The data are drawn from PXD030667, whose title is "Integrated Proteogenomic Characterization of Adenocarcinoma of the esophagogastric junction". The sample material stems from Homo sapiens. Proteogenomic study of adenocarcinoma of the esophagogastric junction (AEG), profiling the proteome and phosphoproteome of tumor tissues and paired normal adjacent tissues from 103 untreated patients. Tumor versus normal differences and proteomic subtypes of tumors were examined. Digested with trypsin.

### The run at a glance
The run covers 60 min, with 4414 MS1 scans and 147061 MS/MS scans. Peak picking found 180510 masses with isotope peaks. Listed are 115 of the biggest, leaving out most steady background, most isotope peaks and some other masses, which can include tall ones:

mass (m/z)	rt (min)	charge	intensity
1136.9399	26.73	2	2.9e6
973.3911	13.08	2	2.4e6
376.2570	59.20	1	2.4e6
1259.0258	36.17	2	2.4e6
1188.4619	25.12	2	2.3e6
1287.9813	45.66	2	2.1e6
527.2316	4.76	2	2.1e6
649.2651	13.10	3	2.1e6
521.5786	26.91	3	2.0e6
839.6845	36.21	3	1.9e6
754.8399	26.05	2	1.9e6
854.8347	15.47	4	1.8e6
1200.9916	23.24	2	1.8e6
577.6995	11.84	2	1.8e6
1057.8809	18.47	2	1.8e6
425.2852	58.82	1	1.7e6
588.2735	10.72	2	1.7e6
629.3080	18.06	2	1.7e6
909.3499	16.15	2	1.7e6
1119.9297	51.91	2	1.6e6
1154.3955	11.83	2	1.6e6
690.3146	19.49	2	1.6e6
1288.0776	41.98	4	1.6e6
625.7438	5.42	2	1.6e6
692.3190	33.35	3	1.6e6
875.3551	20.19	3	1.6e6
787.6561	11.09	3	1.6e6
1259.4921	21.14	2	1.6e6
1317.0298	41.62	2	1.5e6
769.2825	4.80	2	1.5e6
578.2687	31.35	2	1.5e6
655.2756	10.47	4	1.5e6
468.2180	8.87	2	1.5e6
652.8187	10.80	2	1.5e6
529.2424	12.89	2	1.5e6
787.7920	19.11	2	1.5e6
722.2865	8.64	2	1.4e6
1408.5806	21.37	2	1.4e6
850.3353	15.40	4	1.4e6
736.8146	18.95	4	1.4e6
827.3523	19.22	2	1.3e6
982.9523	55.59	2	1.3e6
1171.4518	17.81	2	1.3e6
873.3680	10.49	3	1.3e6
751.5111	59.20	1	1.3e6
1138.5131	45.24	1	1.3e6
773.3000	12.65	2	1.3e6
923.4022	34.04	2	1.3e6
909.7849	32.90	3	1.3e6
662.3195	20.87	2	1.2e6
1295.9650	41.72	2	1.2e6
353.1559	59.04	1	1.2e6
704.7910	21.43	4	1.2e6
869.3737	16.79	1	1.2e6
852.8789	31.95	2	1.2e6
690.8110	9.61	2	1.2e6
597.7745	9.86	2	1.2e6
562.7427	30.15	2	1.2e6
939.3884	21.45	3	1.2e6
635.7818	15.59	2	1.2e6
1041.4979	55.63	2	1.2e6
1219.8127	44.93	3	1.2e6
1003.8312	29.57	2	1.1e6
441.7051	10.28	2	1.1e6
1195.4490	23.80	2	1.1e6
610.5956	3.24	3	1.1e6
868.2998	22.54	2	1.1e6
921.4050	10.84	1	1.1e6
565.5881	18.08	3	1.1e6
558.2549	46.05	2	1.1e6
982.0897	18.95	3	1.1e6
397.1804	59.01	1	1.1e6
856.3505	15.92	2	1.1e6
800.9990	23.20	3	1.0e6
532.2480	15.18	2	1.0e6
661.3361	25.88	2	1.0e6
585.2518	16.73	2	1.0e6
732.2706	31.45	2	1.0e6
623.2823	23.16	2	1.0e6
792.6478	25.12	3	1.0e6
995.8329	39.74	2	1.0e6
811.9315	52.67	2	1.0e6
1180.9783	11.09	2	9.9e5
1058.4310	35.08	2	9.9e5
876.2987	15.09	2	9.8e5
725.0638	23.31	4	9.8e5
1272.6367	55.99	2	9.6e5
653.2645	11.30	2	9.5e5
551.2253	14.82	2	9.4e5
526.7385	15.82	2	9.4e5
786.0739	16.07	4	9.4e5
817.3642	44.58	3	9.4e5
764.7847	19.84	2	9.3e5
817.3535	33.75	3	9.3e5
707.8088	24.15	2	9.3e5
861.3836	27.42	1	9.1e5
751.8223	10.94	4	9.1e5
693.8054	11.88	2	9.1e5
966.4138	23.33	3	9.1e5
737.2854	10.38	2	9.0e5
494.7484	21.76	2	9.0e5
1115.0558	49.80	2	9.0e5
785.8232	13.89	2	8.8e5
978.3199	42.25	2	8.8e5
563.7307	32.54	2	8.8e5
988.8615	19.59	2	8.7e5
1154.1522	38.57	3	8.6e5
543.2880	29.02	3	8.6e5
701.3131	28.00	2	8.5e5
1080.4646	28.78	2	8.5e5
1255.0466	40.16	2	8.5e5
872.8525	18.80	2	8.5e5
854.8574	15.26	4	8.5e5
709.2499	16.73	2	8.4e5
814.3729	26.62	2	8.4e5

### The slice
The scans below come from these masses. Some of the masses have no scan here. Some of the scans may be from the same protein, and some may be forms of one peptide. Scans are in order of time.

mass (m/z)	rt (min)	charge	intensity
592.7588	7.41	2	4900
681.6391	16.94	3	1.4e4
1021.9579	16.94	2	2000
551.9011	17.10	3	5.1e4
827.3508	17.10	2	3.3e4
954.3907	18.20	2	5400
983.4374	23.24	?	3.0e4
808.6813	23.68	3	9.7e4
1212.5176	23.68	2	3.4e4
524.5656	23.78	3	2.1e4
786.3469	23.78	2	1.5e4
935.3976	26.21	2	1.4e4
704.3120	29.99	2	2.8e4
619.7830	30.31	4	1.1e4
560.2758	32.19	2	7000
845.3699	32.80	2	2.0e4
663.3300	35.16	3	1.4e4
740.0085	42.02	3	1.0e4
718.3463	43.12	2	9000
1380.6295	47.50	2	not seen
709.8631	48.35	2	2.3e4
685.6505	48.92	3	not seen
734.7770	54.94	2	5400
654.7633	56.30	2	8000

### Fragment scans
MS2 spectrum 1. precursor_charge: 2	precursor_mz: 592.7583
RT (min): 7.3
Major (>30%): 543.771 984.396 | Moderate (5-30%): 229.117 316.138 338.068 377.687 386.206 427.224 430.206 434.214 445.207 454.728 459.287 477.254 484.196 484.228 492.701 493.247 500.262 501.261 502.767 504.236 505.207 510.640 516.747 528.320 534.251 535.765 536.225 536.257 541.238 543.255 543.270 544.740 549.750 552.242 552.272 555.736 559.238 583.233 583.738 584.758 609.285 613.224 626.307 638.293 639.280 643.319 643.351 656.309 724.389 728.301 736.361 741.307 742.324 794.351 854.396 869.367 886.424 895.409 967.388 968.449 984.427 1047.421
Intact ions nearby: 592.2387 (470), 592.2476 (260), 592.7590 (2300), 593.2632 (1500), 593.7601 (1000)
Proposed sequence: SLDQDS[+79.9663]PSKK [95%]
From: Bridge-like lipid transfer protein family member 1 (BLTP1, Q2LD37)
Peak assignments: y4+ 459.287 | y6+ +DS[+79.9663] 741.307 | y7+ +Q 869.367 | y8+ +D 984.396 | y8++ 492.701 | b5+ 559.238 | y8-H3PO4+ 886.424 | parent-H3PO4++ 543.771

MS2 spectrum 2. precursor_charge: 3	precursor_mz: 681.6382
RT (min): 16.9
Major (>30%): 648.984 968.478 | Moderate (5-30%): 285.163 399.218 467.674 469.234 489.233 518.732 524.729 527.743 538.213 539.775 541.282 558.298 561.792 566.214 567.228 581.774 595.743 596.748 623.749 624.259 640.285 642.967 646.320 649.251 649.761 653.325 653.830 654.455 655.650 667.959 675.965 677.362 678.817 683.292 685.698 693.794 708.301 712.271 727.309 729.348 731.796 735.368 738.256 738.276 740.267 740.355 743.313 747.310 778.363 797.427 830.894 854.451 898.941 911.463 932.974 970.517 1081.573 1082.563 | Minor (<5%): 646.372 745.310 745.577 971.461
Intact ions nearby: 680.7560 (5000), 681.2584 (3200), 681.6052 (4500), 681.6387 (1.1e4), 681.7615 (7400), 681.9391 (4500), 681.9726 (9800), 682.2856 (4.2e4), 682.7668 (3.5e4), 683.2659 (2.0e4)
Proposed sequence: RQNS[+79.9663]GDSHLGGGPAATAGGPR [95%]
From: Sex comb on midleg-like protein 4 (SCML4, Q8N228)
Peak assignments: y6+ 558.298 | y9+ +PAA 797.427 | y10+ +G 854.451 | y11+ +G 911.463 | y12+ +G 968.478 | y13+ +L 1081.573 | y13++ 541.282 | y15++ +SH 653.325 | b2+ +RQ 285.163 | b3+ +N 399.218 | b4+ +S[+79.9663] 566.214 | b6+ +GD 738.256 | b9++ +SHL 538.213 | b12++ +GGG 623.749 | b15++ +PAA 743.313 | y19-H3PO4++ 830.894 | b6-H3PO4+ 640.285 | b7-H3PO4+ 727.309 | b9-H3PO4++ 489.233 | parent-H3PO4+++ 648.984 | parent-NH3+++ 675.965

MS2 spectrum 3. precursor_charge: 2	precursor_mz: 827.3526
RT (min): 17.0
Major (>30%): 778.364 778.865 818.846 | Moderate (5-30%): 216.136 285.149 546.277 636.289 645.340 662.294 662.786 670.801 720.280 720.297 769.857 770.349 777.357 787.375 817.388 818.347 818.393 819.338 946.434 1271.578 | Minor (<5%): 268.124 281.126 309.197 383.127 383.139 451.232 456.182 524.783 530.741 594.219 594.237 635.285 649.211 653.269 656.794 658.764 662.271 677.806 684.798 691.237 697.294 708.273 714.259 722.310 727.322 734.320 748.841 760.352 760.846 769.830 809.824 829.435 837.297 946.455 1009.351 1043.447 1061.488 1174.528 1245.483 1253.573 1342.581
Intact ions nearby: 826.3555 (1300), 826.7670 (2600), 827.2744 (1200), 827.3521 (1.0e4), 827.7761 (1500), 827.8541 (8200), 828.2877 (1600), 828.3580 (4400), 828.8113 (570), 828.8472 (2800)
Proposed sequence: SKS[+79.9663]PNNEGDVHFSR [99%]
From: Zinc finger and BTB domain-containing protein 38 (ZBTB38, Q8NAP3)
Peak assignments: y4+ 546.277 | y5+ +V 645.340 | y7+ +GD 817.388 | y8+ +E 946.434 | y9++ +N 530.741 | y10+ +N 1174.528 | y11+ +P 1271.578 | y11++ 636.289 | b2+ +SK 216.136 | b3+ +S[+79.9663] 383.127 | b5+ +PN 594.237 | b6+ +N 708.273 | b7+ +E 837.297 | b9+ +GD 1009.351 | b11+ +VH 1245.483 | y9-NH3+ 1043.447 | y11-H2O+ 1253.573 | y12-H3PO4++ 670.801 | b6-NH3+ 691.237 | parent-H3PO4++ 778.364 | parent-H2O++ 818.347 | parent-NH3++ 818.846 | parent-H3PO4++ 13C 778.865

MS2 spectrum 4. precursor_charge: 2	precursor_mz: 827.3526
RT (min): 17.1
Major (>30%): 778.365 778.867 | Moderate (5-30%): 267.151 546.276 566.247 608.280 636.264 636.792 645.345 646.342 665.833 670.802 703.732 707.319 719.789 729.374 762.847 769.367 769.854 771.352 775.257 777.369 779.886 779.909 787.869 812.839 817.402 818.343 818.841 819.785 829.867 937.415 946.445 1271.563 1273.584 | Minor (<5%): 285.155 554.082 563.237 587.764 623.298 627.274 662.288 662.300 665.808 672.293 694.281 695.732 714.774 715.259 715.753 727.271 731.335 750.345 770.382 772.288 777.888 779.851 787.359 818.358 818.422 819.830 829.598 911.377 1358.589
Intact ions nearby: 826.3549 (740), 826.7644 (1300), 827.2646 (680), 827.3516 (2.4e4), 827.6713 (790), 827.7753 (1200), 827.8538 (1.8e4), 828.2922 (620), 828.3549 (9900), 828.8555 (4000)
The same precursor as scan 3 and at about the same time. The peaks in common include that scan's y4+, y5+, y7+, y8+ and y11+.
Proposed sequence: SKS[+79.9663]PNNEGDVHFSR [99%]
From: Zinc finger and BTB domain-containing protein 38 (ZBTB38, Q8NAP3)
Peak assignments: y4+ 546.276 | y5+ +V 645.345 | y7+ +GD 817.402 | y8+ +E 946.445 | y10++ +NN 587.764 | y11+ +P 1271.563 | y12++ +S[+79.9663] 719.789 | y12-H3PO4++ 670.802 | b3-H3PO4+ 285.155 | b9-H3PO4+ 911.377 | parent-H3PO4++ 778.365 | parent-H2O++ 818.343 | parent-NH3++ 818.841 | parent-H3PO4++ 13C 778.867

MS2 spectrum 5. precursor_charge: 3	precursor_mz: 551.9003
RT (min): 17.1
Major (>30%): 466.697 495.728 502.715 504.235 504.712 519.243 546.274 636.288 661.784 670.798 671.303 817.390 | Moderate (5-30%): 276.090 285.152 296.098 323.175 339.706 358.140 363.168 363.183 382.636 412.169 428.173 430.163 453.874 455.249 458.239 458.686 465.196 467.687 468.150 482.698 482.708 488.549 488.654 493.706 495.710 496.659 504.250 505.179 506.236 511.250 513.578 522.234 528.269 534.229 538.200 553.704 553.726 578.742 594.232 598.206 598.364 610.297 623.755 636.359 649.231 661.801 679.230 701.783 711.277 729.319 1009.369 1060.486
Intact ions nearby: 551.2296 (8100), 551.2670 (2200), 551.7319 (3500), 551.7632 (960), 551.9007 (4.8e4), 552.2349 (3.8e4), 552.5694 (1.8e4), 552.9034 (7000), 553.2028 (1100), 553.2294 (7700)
Same neutral mass as scan 3, at another charge and at about the same time. Recurring here: that scan's b5+, b9+, y4+, y7+ and y11++.
Proposed sequence: SKS[+79.9663]PNNEGDVHFSR [98%]
From: Zinc finger and BTB domain-containing protein 38 (ZBTB38, Q8NAP3)
Peak assignments: y4+ 546.274 | y5++ +V 323.175 | y7+ +GD 817.390 | y9+ +NE 1060.486 | y11++ +PN 636.288 | b5+ 594.232 | b9+ 1009.369 | b9++ 505.179 | y4-H2O+ 528.269 | y9-NH3++ 522.234 | y12-H3PO4++ 670.798 | y12-NH3++ 711.277 | b3-H3PO4+ 285.152 | b6-H3PO4+ 610.297 | parent-H3PO4+++ 519.243 | y12-H3PO4++ 13C 671.303

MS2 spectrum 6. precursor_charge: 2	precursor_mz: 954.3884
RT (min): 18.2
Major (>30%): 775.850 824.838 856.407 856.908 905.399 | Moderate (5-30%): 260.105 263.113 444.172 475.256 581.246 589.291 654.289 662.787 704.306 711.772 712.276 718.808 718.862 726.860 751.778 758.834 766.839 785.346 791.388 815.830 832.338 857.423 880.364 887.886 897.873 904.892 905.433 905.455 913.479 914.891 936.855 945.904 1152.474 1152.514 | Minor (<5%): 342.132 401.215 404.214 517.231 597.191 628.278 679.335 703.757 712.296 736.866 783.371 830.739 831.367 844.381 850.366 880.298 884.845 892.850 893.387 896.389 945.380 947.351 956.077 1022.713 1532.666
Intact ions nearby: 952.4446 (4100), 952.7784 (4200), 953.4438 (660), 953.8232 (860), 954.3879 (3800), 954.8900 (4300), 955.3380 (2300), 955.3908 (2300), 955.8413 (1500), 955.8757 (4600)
Proposed sequence: MQPQSSGS[+79.9663]LRS[+79.9663]NAGAEK [35%] / MQPQSS[+79.9663]GSLRS[+79.9663]NAGAEK [20%] / MQPQS[+79.9663]SGSLRS[+79.9663]NAGAEK [20%] / MQPQSS[+79.9663]GS[+79.9663]LRSNAGAEK [5%] / anything else [20%]
Same sequence; the site is what is uncertain.
From: Bridge-like lipid transfer protein family member 1 (BLTP1, Q2LD37), if the peptide is right
Peak assignments, taking the likeliest candidate: y4+ 404.214 | y5+ +A 475.256 | y6+ +N 589.291 | y13++ 712.276 | y15++ +PQ 824.838 | b2+ +MQ 260.105 | b10+ 1152.474 | y13-NH3++ 703.757 | y15-H3PO4++ 775.850 | y15-H2O++ 815.830 | y16-NH3++ 880.364 | b16-H3PO4++ 832.338 | parent-H3PO4++ 905.399 | parent-H2O++ 945.380

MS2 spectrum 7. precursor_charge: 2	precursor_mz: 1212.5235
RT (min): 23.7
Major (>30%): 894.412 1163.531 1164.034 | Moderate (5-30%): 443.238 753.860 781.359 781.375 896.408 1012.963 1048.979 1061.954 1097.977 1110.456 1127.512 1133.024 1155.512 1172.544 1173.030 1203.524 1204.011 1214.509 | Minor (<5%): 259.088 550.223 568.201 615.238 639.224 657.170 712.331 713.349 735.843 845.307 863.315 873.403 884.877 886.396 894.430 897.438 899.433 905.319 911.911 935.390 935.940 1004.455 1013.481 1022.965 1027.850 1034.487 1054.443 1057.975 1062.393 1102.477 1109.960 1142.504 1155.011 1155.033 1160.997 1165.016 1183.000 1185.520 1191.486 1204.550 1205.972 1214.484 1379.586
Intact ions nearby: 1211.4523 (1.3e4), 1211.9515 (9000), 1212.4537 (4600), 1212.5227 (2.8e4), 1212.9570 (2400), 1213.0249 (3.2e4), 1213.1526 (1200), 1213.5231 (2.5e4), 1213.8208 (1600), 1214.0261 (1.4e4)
Proposed sequence: TEAPGT[+79.9663]PEGPEPERPSPGDGNPR [90%]
From: Solute carrier family 12 member 7 (SLC12A7, Q9Y666)
Peak assignments: y4+ 443.238 | y7+ +PGD 712.331 | y9+ +PS 896.408 | y15++ 781.375 | y17++ +PE 894.412 | y20++ +PGT[+79.9663] 1061.954 | b8+ 863.315 | y8-H2O+ 781.359 | y10-H2O+ 1034.487 | y18-H3PO4++ 935.940 | y20-H3PO4++ 1012.963 | b8-H2O+ 845.307 | parent-H3PO4++ 1163.531 | parent-H2O++ 1203.524 | parent-NH3++ 1204.011 | parent-H3PO4++ 13C 1164.034

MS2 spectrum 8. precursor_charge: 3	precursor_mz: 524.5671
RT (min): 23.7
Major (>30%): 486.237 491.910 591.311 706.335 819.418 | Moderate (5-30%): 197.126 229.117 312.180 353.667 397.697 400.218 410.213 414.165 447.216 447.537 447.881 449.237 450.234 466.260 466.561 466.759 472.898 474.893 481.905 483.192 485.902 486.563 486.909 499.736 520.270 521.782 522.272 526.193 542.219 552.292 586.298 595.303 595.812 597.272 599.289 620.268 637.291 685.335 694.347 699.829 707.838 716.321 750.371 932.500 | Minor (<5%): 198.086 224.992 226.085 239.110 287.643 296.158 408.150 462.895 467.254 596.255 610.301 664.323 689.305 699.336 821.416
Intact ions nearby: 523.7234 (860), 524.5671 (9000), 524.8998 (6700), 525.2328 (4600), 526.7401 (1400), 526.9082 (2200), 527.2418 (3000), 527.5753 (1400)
Proposed sequence: S[+79.9663]SQEQLLDAAHHR [55%] / SS[+79.9663]QEQLLDAAHHR [40%]
Same sequence; the site is what is uncertain.
From: Bridge-like lipid transfer protein family member 1 (BLTP1, Q2LD37)
Peak assignments, taking the likeliest candidate: y2+ +HR 312.180 | y3+ +H 449.237 | y4+ +A 520.270 | y5+ +A 591.311 | y5++ 296.158 | y6+ +D 706.335 | y6++ 353.667 | y7+ +L 819.418 | y7++ 410.213 | y8+ +L 932.500 | y8++ 466.759 | y10++ +EQ 595.303 | y5-NH3++ 287.643 | y6-NH3+ 689.305 | y9-H2O++ 521.782 | y9-NH3++ 522.272 | y10-H2O++ 586.298 | y12-NH3++ 694.347 | b4-H3PO4+ 414.165 | b5-H3PO4+ 542.219 | parent-H3PO4+++ 491.910 | LD internal 229.117

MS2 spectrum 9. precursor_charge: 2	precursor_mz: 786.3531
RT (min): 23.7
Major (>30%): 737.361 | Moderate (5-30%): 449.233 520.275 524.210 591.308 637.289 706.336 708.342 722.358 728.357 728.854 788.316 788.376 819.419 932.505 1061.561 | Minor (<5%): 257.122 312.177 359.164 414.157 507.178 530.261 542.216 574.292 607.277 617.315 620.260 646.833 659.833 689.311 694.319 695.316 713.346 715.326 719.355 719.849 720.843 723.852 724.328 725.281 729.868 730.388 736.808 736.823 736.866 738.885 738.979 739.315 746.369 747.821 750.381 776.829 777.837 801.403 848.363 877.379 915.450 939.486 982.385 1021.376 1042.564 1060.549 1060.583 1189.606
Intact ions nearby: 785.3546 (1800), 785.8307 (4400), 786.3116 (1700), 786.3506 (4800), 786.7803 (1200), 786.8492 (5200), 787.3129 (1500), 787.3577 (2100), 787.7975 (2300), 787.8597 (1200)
Proposed sequence: S[+79.9663]SQEQLLDAAHHR [50%] / SS[+79.9663]QEQLLDAAHHR [50%]
Same sequence; the site is what is uncertain.
From: Bridge-like lipid transfer protein family member 1 (BLTP1, Q2LD37)
Peak assignments, taking the likeliest candidate: y2+ +HR 312.177 | y3+ +H 449.233 | y4+ +A 520.275 | y5+ +A 591.308 | y6+ +D 706.336 | y7+ +L 819.419 | y8+ +L 932.505 | y9+ +Q 1060.549 | y10+ +E 1189.606 | y5-NH3+ 574.292 | y6-NH3+ 689.311 | y7-H2O+ 801.403 | y9-H2O+ 1042.564 | b4-H3PO4+ 414.157 | b5-H3PO4+ 542.216 | b7-H2O+ 848.363 | parent-H3PO4++ 737.361 | parent-NH3++ 777.837

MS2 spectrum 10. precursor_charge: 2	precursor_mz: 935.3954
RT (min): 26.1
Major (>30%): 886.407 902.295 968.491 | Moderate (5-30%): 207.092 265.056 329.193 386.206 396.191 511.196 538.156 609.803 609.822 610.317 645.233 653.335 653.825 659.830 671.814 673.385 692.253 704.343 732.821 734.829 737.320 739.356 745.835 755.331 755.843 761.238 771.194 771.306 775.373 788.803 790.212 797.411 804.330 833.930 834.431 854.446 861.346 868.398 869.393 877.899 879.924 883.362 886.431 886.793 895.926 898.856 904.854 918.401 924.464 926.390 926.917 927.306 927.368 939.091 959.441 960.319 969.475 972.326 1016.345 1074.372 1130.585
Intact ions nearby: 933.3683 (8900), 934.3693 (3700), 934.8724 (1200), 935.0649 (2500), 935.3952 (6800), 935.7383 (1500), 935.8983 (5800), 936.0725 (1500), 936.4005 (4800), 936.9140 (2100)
Relative to scan 2, the neutral mass is about 173.12 Da lighter. The peaks in common include that scan's y9+, y10+, y12+ and y15++.
Proposed sequence: [-17.0265]-QNS[+79.9663]GDSHLGGGPAATAGGPR [85%] / anything else [15%]
From: Sex comb on midleg-like protein 4 (SCML4, Q8N228)
Peak assignments: y3+ +GPR 329.193 | y9+ 797.411 | y10+ +G 854.446 | y12+ +GG 968.491 | y14++ +HL 609.822 | y15++ +S 653.335 | y17++ +GD 739.356 | b8+ 902.295 | b10+ +GG 1016.345 | b17++ 771.306 | b7-H2O+ 771.194 | b8-H3PO4+ 804.330 | b9-H3PO4+ 861.346 | parent-H3PO4++ 886.407 | parent-H2O++ 926.390

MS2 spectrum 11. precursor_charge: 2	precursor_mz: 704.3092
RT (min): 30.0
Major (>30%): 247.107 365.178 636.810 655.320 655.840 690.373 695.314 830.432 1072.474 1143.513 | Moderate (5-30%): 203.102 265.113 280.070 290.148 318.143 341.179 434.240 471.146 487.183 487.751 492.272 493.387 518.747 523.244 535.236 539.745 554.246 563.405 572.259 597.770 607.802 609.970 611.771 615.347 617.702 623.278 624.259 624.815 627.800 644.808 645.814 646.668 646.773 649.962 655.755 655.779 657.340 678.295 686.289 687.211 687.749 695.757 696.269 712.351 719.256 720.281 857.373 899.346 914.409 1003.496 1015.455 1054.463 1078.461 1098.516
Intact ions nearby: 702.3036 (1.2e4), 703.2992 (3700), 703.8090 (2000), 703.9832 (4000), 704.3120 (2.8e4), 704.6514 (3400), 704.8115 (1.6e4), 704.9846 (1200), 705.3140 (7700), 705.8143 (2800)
Proposed sequence: YTAGSAS[+79.9663]PTPTFK [98%]
From: Bridge-like lipid transfer protein family member 1 (BLTP1, Q2LD37)
Peak assignments: y6+ 690.373 | y7+ +S[+79.9663] 857.373 | y9+ +SA 1015.455 | y10+ +G 1072.474 | y11+ +A 1143.513 | y11++ 572.259 | y8-H3PO4+ 830.432 | y10-H2O+ 1054.463 | y10-H3PO4++ 487.751 | b2-H2O+ 247.107 | b3-H2O+ 318.143 | parent-H3PO4++ 655.320 | parent-H2O++ 695.314

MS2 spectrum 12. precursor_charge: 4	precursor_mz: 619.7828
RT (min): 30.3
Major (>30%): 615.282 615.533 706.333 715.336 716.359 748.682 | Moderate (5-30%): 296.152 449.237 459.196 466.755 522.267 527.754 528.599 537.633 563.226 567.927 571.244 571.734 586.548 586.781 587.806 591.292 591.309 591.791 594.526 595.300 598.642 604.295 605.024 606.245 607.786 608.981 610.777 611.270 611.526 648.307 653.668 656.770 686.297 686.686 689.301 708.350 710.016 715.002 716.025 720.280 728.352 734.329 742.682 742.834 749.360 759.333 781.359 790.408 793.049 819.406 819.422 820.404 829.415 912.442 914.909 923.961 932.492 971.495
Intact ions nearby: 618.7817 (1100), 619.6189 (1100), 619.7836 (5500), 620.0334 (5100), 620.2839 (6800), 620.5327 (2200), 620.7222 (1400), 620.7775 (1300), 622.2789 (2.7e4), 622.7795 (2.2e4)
Proposed sequence: TMTSNLEKSS[+79.9663]QEQLLDAAHHR [55%] / TMTSNLEKS[+79.9663]SQEQLLDAAHHR [20%] / TMTS[+79.9663]NLEKSSQEQLLDAAHHR [10%] / T[+79.9663]MTSNLEKSSQEQLLDAAHHR [5%]
Same sequence; the site is what is uncertain.
From: Bridge-like lipid transfer protein family member 1 (BLTP1, Q2LD37)
Peak assignments, taking the likeliest candidate: y3+ +HHR 449.237 | y5+ +AA 591.309 | y6+ +D 706.333 | y7+ +L 819.422 | y8+ +L 932.492 | y8++ 466.755 | y10++ +EQ 595.300 | y12++ +S[+79.9663]Q 742.834 | y15++ +EKS 914.909 | y18+++ +SNL 715.002 | y19+++ +T 748.682 | y20++++ +M 594.526 | b6+ 648.307 | y6-NH3+ 689.301 | y9-NH3++ 522.267 | y12-NH3++ 734.329 | b7-H2O+ 759.333 | b10-H2O++ 571.244 | b10-NH3++ 571.734 | parent-H2O++++ 615.282 | parent-NH3++++ 615.533

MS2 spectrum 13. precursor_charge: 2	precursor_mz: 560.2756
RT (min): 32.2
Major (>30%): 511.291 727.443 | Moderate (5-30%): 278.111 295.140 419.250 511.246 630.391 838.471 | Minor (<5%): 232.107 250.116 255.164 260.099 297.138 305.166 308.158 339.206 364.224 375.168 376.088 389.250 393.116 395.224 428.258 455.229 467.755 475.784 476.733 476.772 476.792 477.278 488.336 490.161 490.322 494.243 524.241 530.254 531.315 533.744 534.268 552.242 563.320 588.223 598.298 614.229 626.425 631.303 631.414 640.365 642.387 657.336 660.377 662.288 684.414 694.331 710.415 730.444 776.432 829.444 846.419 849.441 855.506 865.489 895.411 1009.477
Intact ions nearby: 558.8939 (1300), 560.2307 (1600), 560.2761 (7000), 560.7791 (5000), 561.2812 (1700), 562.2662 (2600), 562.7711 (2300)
Proposed sequence: S[+79.9663]PQPAAVLTR [99%]
From: Zinc finger and BTB domain-containing protein 38 (ZBTB38, Q8NAP3)
Peak assignments: y3+ +LTR 389.250 | y6+ +AAV 630.391 | y7+ +P 727.443 | y7++ 364.224 | y8+ +Q 855.506 | y8++ 428.258 | b3+ +S[+79.9663]PQ 393.116 | b4+ +P 490.161 | y7-NH3+ 710.415 | y8-NH3+ 838.471 | y8-H2O++ 419.250 | b3-H3PO4+ 295.140 | b3-NH3+ 376.088 | b6-H3PO4+ 534.268 | b6-H2O+ 614.229 | parent-H3PO4++ 511.291

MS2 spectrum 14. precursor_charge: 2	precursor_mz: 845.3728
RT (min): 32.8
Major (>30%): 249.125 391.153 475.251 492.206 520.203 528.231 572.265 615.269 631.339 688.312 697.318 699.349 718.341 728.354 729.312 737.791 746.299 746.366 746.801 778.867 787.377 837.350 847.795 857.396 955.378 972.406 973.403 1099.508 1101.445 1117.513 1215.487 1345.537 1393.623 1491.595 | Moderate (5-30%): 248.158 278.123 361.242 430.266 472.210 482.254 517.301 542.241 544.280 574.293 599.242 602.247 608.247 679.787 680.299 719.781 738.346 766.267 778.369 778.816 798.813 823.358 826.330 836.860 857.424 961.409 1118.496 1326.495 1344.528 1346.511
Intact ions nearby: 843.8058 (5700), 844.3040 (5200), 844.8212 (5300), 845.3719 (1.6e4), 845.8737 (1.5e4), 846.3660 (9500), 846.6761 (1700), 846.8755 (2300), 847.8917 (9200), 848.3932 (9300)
Proposed sequence: VVFENEQDNSS[+79.9663]LTK [75%] / VVFENEQDNS[+79.9663]SLTK [15%]
Same sequence; the site is what is uncertain.
From: Bridge-like lipid transfer protein family member 1 (BLTP1, Q2LD37)
Peak assignments, taking the likeliest candidate: y2+ +TK 248.158 | y3+ +L 361.242 | y5+ +SS[+79.9663] 615.269 | y6+ +N 729.312 | y8+ +QD 972.406 | y9+ +E 1101.445 | y10+ +N 1215.487 | y10++ 608.247 | y11+ +E 1344.528 | y12+ +F 1491.595 | y12++ 746.299 | b4+ 475.251 | b6+ +NE 718.341 | b8+ +QD 961.409 | y4-H3PO4+ 430.266 | y5-H3PO4+ 517.301 | y6-H3PO4+ 631.339 | y7-H3PO4+ 746.366 | y7-H2O+ 826.330 | y8-NH3+ 955.378 | y10-H3PO4+ 1117.513 | y10-H2O++ 599.242 | y11-H2O+ 1326.495 | y12-H3PO4+ 1393.623 | y12-H3PO4++ 697.318 | y12-NH3++ 737.791 | b5-NH3+ 572.265 | parent-NH3++ 836.860 | FENE internal 520.203 | y12++ 13C 746.801 | y8+ 13C 973.403 | y11+ 13C 1345.537

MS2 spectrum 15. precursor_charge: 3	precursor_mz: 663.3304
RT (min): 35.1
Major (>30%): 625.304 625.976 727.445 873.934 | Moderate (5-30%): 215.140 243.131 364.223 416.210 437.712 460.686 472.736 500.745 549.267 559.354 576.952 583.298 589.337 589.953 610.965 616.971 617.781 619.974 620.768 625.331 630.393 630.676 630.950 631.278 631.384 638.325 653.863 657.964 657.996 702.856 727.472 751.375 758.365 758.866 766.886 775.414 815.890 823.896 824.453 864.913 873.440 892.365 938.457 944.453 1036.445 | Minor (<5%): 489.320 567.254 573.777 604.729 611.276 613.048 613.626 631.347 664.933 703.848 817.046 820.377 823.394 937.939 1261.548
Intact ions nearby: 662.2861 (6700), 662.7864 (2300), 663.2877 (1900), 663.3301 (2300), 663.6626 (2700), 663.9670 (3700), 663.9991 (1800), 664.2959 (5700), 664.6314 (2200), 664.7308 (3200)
Against scan 13, the neutral mass is about 868.43 Da heavier. Shared peaks include scan 13's y6+, y7+ and y7++. Moved by the same mass: that scan's b3+ to 1261.548 (b10+ here).
Proposed sequence: LEVNQERS[+79.9663]PQPAAVLTR [99%]
From: Zinc finger and BTB domain-containing protein 38 (ZBTB38, Q8NAP3)
Peak assignments: y5+ 559.354 | y6+ +A 630.393 | y7+ +P 727.445 | y7++ 364.223 | y11++ 638.325 | y12++ +E 702.856 | y13++ +Q 766.886 | y14++ +N 823.896 | y15++ +V 873.440 | b2+ +LE 243.131 | b8+ 1036.445 | b9++ +P 567.254 | b10+ +Q 1261.548 | b10++ 631.278 | y11-H3PO4++ 589.337 | y12-H3PO4++ 653.863 | y13-NH3++ 758.365 | y15-H3PO4++ 824.453 | y15-NH3++ 864.913 | b8-H3PO4+ 938.457 | a2+ 215.140 | parent-H3PO4+++ 630.676 | y13-NH3++ 13C 758.866 | y15++ 13C 873.934

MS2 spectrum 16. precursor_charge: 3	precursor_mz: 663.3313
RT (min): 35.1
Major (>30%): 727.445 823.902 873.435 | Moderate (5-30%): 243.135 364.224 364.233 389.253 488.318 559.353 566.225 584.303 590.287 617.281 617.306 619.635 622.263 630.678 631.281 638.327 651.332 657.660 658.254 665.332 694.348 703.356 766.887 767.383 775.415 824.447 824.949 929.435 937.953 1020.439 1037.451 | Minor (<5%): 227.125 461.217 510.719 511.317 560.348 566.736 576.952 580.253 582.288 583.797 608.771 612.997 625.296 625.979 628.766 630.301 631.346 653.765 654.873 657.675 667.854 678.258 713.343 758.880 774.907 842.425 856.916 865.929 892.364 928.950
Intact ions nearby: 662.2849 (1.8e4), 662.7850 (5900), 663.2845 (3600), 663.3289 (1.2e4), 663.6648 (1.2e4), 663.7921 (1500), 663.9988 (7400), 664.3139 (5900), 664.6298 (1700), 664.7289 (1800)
Same precursor as scan 15 and at about the same time. Shared peaks include scan 15's b10++, y5+, y7+, y7++, y11++, y13++, y14++ and y15++.
Proposed sequence: LEVNQERS[+79.9663]PQPAAVLTR [99%]
From: Zinc finger and BTB domain-containing protein 38 (ZBTB38, Q8NAP3)
Peak assignments: y3+ +LTR 389.253 | y4+ +V 488.318 | y5+ +A 559.353 | y7+ +PA 727.445 | y7++ 364.224 | y11++ 638.327 | y13++ +QE 766.887 | y14++ +N 823.902 | y15++ +V 873.435 | y16++ +E 937.953 | b2+ +LE 243.135 | b5+ +VNQ 584.303 | b6+ +E 713.343 | b10++ 631.281 | b15++ 856.916 | y12-NH3++ 694.348 | y14-H3PO4++ 774.907 | y15-H3PO4++ 824.447 | y16-H2O++ 928.950 | y16-NH3++ 929.435 | b10-H3PO4++ 582.288 | parent-H3PO4+++ 630.678 | parent-NH3+++ 657.660 | y14-H3PO4++ 13C 775.415 | y15-H3PO4++ 13C 824.949

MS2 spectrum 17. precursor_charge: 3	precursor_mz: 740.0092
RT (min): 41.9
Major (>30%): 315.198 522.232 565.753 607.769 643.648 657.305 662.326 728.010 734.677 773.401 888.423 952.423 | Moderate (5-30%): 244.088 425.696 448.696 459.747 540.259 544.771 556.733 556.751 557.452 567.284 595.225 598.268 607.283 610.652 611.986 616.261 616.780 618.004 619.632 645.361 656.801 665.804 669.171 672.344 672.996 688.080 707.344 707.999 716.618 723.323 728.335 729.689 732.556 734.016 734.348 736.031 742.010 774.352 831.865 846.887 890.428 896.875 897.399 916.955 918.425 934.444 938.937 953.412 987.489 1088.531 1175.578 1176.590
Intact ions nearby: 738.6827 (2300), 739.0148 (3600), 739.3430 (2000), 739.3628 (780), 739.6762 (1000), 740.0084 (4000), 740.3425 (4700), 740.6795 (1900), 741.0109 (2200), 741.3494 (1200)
Proposed sequence: RRSDS[+79.9663]TLFSTVDTDEIPAK [35%] / RRS[+79.9663]DSTLFSTVDTDEIPAK [35%] / RRSDST[+79.9663]LFSTVDTDEIPAK [25%]
Same sequence; the site is what is uncertain.
From: Sentrin-specific protease 2 (SENP2, Q9HC62)
Peak assignments, taking the likeliest candidate: y3+ +PAK 315.198 | y6+ +DEI 672.344 | y7+ +T 773.401 | y8+ +D 888.423 | y9+ +V 987.489 | y10+ +T 1088.531 | y10++ 544.771 | y11+ +S 1175.578 | y17++ 953.412 | b7++ 448.696 | b8++ +F 522.232 | b9++ +S 565.753 | b10++ +T 616.261 | b11++ +V 665.804 | b12++ +D 723.323 | b16++ 952.423 | b9-H2O++ 556.751 | b10-H3PO4++ 567.284 | b10-H2O++ 607.283 | b10-NH3++ 607.769 | b11-H2O++ 656.801 | b11-NH3++ 657.305 | b15-H3PO4++ 846.887 | parent-H3PO4+++ 707.344 | parent-H2O+++ 734.016 | parent-NH3+++ 734.348 | parent-NH3+++ 13C 734.677 | y11+ 13C 1176.590

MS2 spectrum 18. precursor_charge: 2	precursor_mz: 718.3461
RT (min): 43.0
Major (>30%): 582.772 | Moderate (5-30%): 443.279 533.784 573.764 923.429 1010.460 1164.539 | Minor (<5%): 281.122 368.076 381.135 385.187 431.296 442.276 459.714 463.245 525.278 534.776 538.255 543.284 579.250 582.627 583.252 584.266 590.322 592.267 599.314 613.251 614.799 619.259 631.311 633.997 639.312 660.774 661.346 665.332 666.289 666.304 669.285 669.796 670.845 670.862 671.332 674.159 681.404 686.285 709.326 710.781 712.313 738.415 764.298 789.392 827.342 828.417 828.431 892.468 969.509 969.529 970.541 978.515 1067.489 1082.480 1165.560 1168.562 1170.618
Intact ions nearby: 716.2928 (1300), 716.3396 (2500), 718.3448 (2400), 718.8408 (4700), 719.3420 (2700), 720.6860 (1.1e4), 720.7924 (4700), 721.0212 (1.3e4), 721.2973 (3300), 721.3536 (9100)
Proposed sequence: TGIPGSSGLGS[+79.9663]PLGR [99%]
From: Bridge-like lipid transfer protein family member 1 (BLTP1, Q2LD37)
Peak assignments: y4+ 442.276 | y6+ +GS[+79.9663] 666.304 | y9+ +SGL 923.429 | y10+ +S 1010.460 | y11+ +G 1067.489 | y12+ +P 1164.539 | y12++ 582.772 | y13++ +I 639.312 | y7-H3PO4+ 681.404 | y8-H3PO4+ 738.415 | y11-H3PO4+ 969.509 | y12-H3PO4++ 533.784 | y12-H2O++ 573.764 | y13-H3PO4++ 590.322

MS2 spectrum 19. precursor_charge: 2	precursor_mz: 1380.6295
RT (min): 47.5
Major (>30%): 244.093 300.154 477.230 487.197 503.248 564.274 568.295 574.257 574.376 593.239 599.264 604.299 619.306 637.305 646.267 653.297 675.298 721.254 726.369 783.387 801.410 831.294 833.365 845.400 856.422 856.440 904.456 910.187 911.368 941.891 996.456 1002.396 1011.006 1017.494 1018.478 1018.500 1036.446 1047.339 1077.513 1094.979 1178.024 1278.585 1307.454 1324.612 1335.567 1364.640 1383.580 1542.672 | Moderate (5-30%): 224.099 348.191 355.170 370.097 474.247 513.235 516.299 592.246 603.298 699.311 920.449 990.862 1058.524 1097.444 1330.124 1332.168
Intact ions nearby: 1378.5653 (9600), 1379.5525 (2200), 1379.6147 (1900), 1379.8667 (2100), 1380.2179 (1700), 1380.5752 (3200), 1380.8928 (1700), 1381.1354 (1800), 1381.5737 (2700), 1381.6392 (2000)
Proposed sequence: GELETLGTTYPAETLS[+79.9663]PGGNATQSGTK [30%] / GELETLGTTYPAET[+79.9663]LSPGGNATQSGTK [10%] / GELETLGTT[+79.9663]YPAETLSPGGNATQSGTK [5%] / anything else [55%]
Same sequence; the site is what is uncertain.
From: Bridge-like lipid transfer protein family member 1 (BLTP1, Q2LD37), if the peptide is right
Peak assignments, taking the likeliest candidate: y10+ 920.449 | y11+ +P 1017.494 | b3+ +GEL 300.154 | b8+ 801.410 | y5-NH3+ 503.248 | y6-H2O+ 603.298 | y6-NH3+ 604.299 | y9-H2O+ 845.400 | y25-H2O++ 1278.585 | b8-H2O+ 783.387

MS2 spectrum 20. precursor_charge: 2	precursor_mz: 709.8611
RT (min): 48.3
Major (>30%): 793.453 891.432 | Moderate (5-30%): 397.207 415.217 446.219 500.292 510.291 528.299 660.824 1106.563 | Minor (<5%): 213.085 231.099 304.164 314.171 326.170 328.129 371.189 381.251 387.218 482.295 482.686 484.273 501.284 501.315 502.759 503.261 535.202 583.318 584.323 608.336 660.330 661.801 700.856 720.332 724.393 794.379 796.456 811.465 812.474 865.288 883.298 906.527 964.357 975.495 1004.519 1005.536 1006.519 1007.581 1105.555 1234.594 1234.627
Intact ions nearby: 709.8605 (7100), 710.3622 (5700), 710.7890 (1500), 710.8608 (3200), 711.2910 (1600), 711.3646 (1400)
Proposed sequence: ALETIPIT[+79.9663]PVER [99%]
From: Bridge-like lipid transfer protein family member 1 (BLTP1, Q2LD37)
Peak assignments: y2+ +ER 304.164 | y4+ +PV 500.292 | y6+ +IT[+79.9663] 794.379 | y7+ +P 891.432 | y7++ 446.219 | y8+ +I 1004.519 | y8++ 502.759 | y9+ +T 1105.555 | y10+ +E 1234.594 | b3+ +ALE 314.171 | b4+ +T 415.217 | b5+ +I 528.299 | y5-H3PO4+ 583.318 | y7-H3PO4+ 793.453 | y8-H3PO4+ 906.527 | y9-H3PO4+ 1007.581 | b4-H2O+ 397.207 | b5-H2O+ 510.291 | parent-H2O++ 700.856 | ET-H2O internal 213.085 | ET internal 231.099 | PVE internal 326.170

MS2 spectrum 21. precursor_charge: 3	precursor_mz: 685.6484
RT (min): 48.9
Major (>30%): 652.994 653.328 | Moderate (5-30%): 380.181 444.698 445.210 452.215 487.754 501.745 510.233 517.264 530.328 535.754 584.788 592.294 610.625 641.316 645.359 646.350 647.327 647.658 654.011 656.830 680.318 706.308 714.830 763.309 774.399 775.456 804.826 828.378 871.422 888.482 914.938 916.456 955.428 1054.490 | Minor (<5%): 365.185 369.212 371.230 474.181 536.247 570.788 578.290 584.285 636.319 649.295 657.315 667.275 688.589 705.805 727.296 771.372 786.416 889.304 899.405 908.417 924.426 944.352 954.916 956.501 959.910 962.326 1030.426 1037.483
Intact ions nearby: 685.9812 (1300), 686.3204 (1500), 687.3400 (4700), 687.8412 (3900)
Proposed sequence: KEEKEDEIS[+79.9663]LEDLIER [99%]
From: Zinc finger CCCH domain-containing protein 15 (ZC3H15, Q8WU90)
Peak assignments: y4+ 530.328 | y5+ +D 645.359 | y6+ +E 774.399 | y8+ +S[+79.9663]L 1054.490 | y9++ +I 584.285 | y11++ +DE 706.308 | y14++ +EKE 899.405 | b6++ 380.181 | b7++ +E 444.698 | b11++ 705.805 | b12++ +D 763.309 | y8-H3PO4+ 956.501 | y15-H3PO4++ 914.938 | y15-H2O++ 954.916 | y15-NH3++ 955.428 | b9-H3PO4++ 535.754 | b10-H3PO4++ 592.294 | b11-H3PO4++ 656.830 | parent-H3PO4+++ 652.994 | parent-H3PO4+++ 13C 653.328

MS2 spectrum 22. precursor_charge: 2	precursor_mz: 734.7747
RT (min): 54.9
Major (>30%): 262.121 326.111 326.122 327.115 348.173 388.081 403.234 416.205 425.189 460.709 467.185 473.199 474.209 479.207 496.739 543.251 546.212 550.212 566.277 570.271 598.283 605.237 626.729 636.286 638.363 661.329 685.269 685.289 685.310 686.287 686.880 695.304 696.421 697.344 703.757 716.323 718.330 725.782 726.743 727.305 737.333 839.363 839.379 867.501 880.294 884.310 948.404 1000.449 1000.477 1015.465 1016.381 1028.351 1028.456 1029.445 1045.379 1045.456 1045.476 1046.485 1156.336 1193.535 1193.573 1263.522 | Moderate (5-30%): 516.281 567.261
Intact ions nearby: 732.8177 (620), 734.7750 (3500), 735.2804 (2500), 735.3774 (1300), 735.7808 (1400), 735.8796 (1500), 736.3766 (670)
Proposed sequence: NFSNS[+79.9663]PGPYVFC[+57.0215] [65%] / anything else [35%]
From: Zinc finger and BTB domain-containing protein 38 (ZBTB38, Q8NAP3), if the peptide is right
Peak assignments: y2+ +FC[+57.0215] 326.122 | y3+ +V 425.189 | y5+ +PY 685.310 | y7+ +PG 839.379 | b2+ +NF 262.121 | b7-H3PO4+ 686.287 | b10-H3PO4+ 1045.476 | parent-H2O++ 725.782 | b10-H3PO4+ 13C 1046.485

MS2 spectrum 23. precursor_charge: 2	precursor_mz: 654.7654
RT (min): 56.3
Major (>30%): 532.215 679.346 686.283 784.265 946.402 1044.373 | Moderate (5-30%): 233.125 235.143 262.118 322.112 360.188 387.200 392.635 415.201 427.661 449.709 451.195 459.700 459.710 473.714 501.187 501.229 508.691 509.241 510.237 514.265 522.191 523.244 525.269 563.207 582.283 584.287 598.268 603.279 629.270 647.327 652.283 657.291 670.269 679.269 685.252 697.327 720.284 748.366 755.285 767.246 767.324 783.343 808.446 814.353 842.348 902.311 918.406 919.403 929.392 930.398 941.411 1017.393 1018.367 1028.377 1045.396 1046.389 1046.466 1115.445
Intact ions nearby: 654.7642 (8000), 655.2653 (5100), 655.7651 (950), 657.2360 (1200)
Proposed sequence: NFSNS[+79.9663]PGPYVF [80%] / NFS[+79.9663]NSPGPYVF [20%]
Same sequence; the site is what is uncertain.
From: Zinc finger and BTB domain-containing protein 38 (ZBTB38, Q8NAP3)
Peak assignments, taking the likeliest candidate: y4+ 525.269 | y5+ +G 582.283 | y6+ +P 679.346 | b2+ +NF 262.118 | b7+ 784.265 | b9+ +PY 1044.373 | y7-H3PO4+ 748.366 | b5-H3PO4+ 532.215 | b6-H3PO4+ 629.270 | b7-H3PO4+ 686.283 | b7-NH3+ 767.246 | b8-H3PO4+ 783.343 | b9-H3PO4+ 946.402 | PYV internal 360.188 | PGPYV internal 514.265

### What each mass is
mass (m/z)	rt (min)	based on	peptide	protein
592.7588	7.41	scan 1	SLDQDS[+79.9663]PSKK	BLTP1
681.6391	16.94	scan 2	RQNS[+79.9663]GDSHLGGGPAATAGGPR	SCML4
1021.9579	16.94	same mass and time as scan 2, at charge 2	RQNS[+79.9663]GDSHLGGGPAATAGGPR	SCML4
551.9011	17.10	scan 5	SKS[+79.9663]PNNEGDVHFSR	ZBTB38
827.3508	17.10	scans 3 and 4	SKS[+79.9663]PNNEGDVHFSR	ZBTB38
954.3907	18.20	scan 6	MQPQSSGS[+79.9663]LRS[+79.9663]NAGAEK (only a guess)	BLTP1, if the peptide is right
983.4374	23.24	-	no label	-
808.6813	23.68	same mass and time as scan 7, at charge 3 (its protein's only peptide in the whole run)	TEAPGT[+79.9663]PEGPEPERPSPGDGNPR	SLC12A7 (rests on one peptide)
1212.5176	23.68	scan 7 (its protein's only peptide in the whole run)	TEAPGT[+79.9663]PEGPEPERPSPGDGNPR	SLC12A7 (rests on one peptide)
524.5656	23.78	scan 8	S[+79.9663]SQEQLLDAAHHR (site uncertain)	BLTP1
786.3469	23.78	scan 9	S[+79.9663]SQEQLLDAAHHR (site uncertain)	BLTP1
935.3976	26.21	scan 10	[-17.0265]-QNS[+79.9663]GDSHLGGGPAATAGGPR	SCML4
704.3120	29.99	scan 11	YTAGSAS[+79.9663]PTPTFK	BLTP1
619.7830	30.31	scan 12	TMTSNLEKSS[+79.9663]QEQLLDAAHHR (site uncertain)	BLTP1
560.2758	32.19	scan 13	S[+79.9663]PQPAAVLTR	ZBTB38
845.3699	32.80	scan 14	VVFENEQDNSS[+79.9663]LTK (site uncertain)	BLTP1
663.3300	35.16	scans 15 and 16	LEVNQERS[+79.9663]PQPAAVLTR	ZBTB38
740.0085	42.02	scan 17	RRSDS[+79.9663]TLFSTVDTDEIPAK (site uncertain)	SENP2
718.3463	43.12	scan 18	TGIPGSSGLGS[+79.9663]PLGR	BLTP1
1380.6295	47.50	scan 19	GELETLGTTYPAETLS[+79.9663]PGGNATQSGTK (only a guess)	BLTP1, if the peptide is right
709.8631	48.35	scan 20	ALETIPIT[+79.9663]PVER	BLTP1
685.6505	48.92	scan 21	KEEKEDEIS[+79.9663]LEDLIER	ZC3H15
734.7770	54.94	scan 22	NFSNS[+79.9663]PGPYVFC[+57.0215] (uncertain)	ZBTB38, if the peptide is right
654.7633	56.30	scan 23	NFSNS[+79.9663]PGPYVF (site uncertain)	ZBTB38

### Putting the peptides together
- Scans 1, 8, 9, 11, 12, 14, 18 and 20: 7 peptides of Bridge-like lipid transfer protein family member 1 (BLTP1, Q2LD37). These scans cover residues 2597-2609, 2745-2758, 3830-3839, 3989-4000, 4114-4128 and 4604-4624 of its 5005 residues. Scans 6 and 19 may belong here too.
- Scans 2 and 10: 2 peptides of Sex comb on midleg-like protein 4 (SCML4, Q8N228). These scans cover residues 271-291 of its 414 residues.
- Scans 3, 4, 5, 13, 15, 16 and 23: 4 peptides of Zinc finger and BTB domain-containing protein 38 (ZBTB38, Q8NAP3). These scans cover residues 126-136 and 290-320 of its 1195 residues. Scan 22 may belong here too.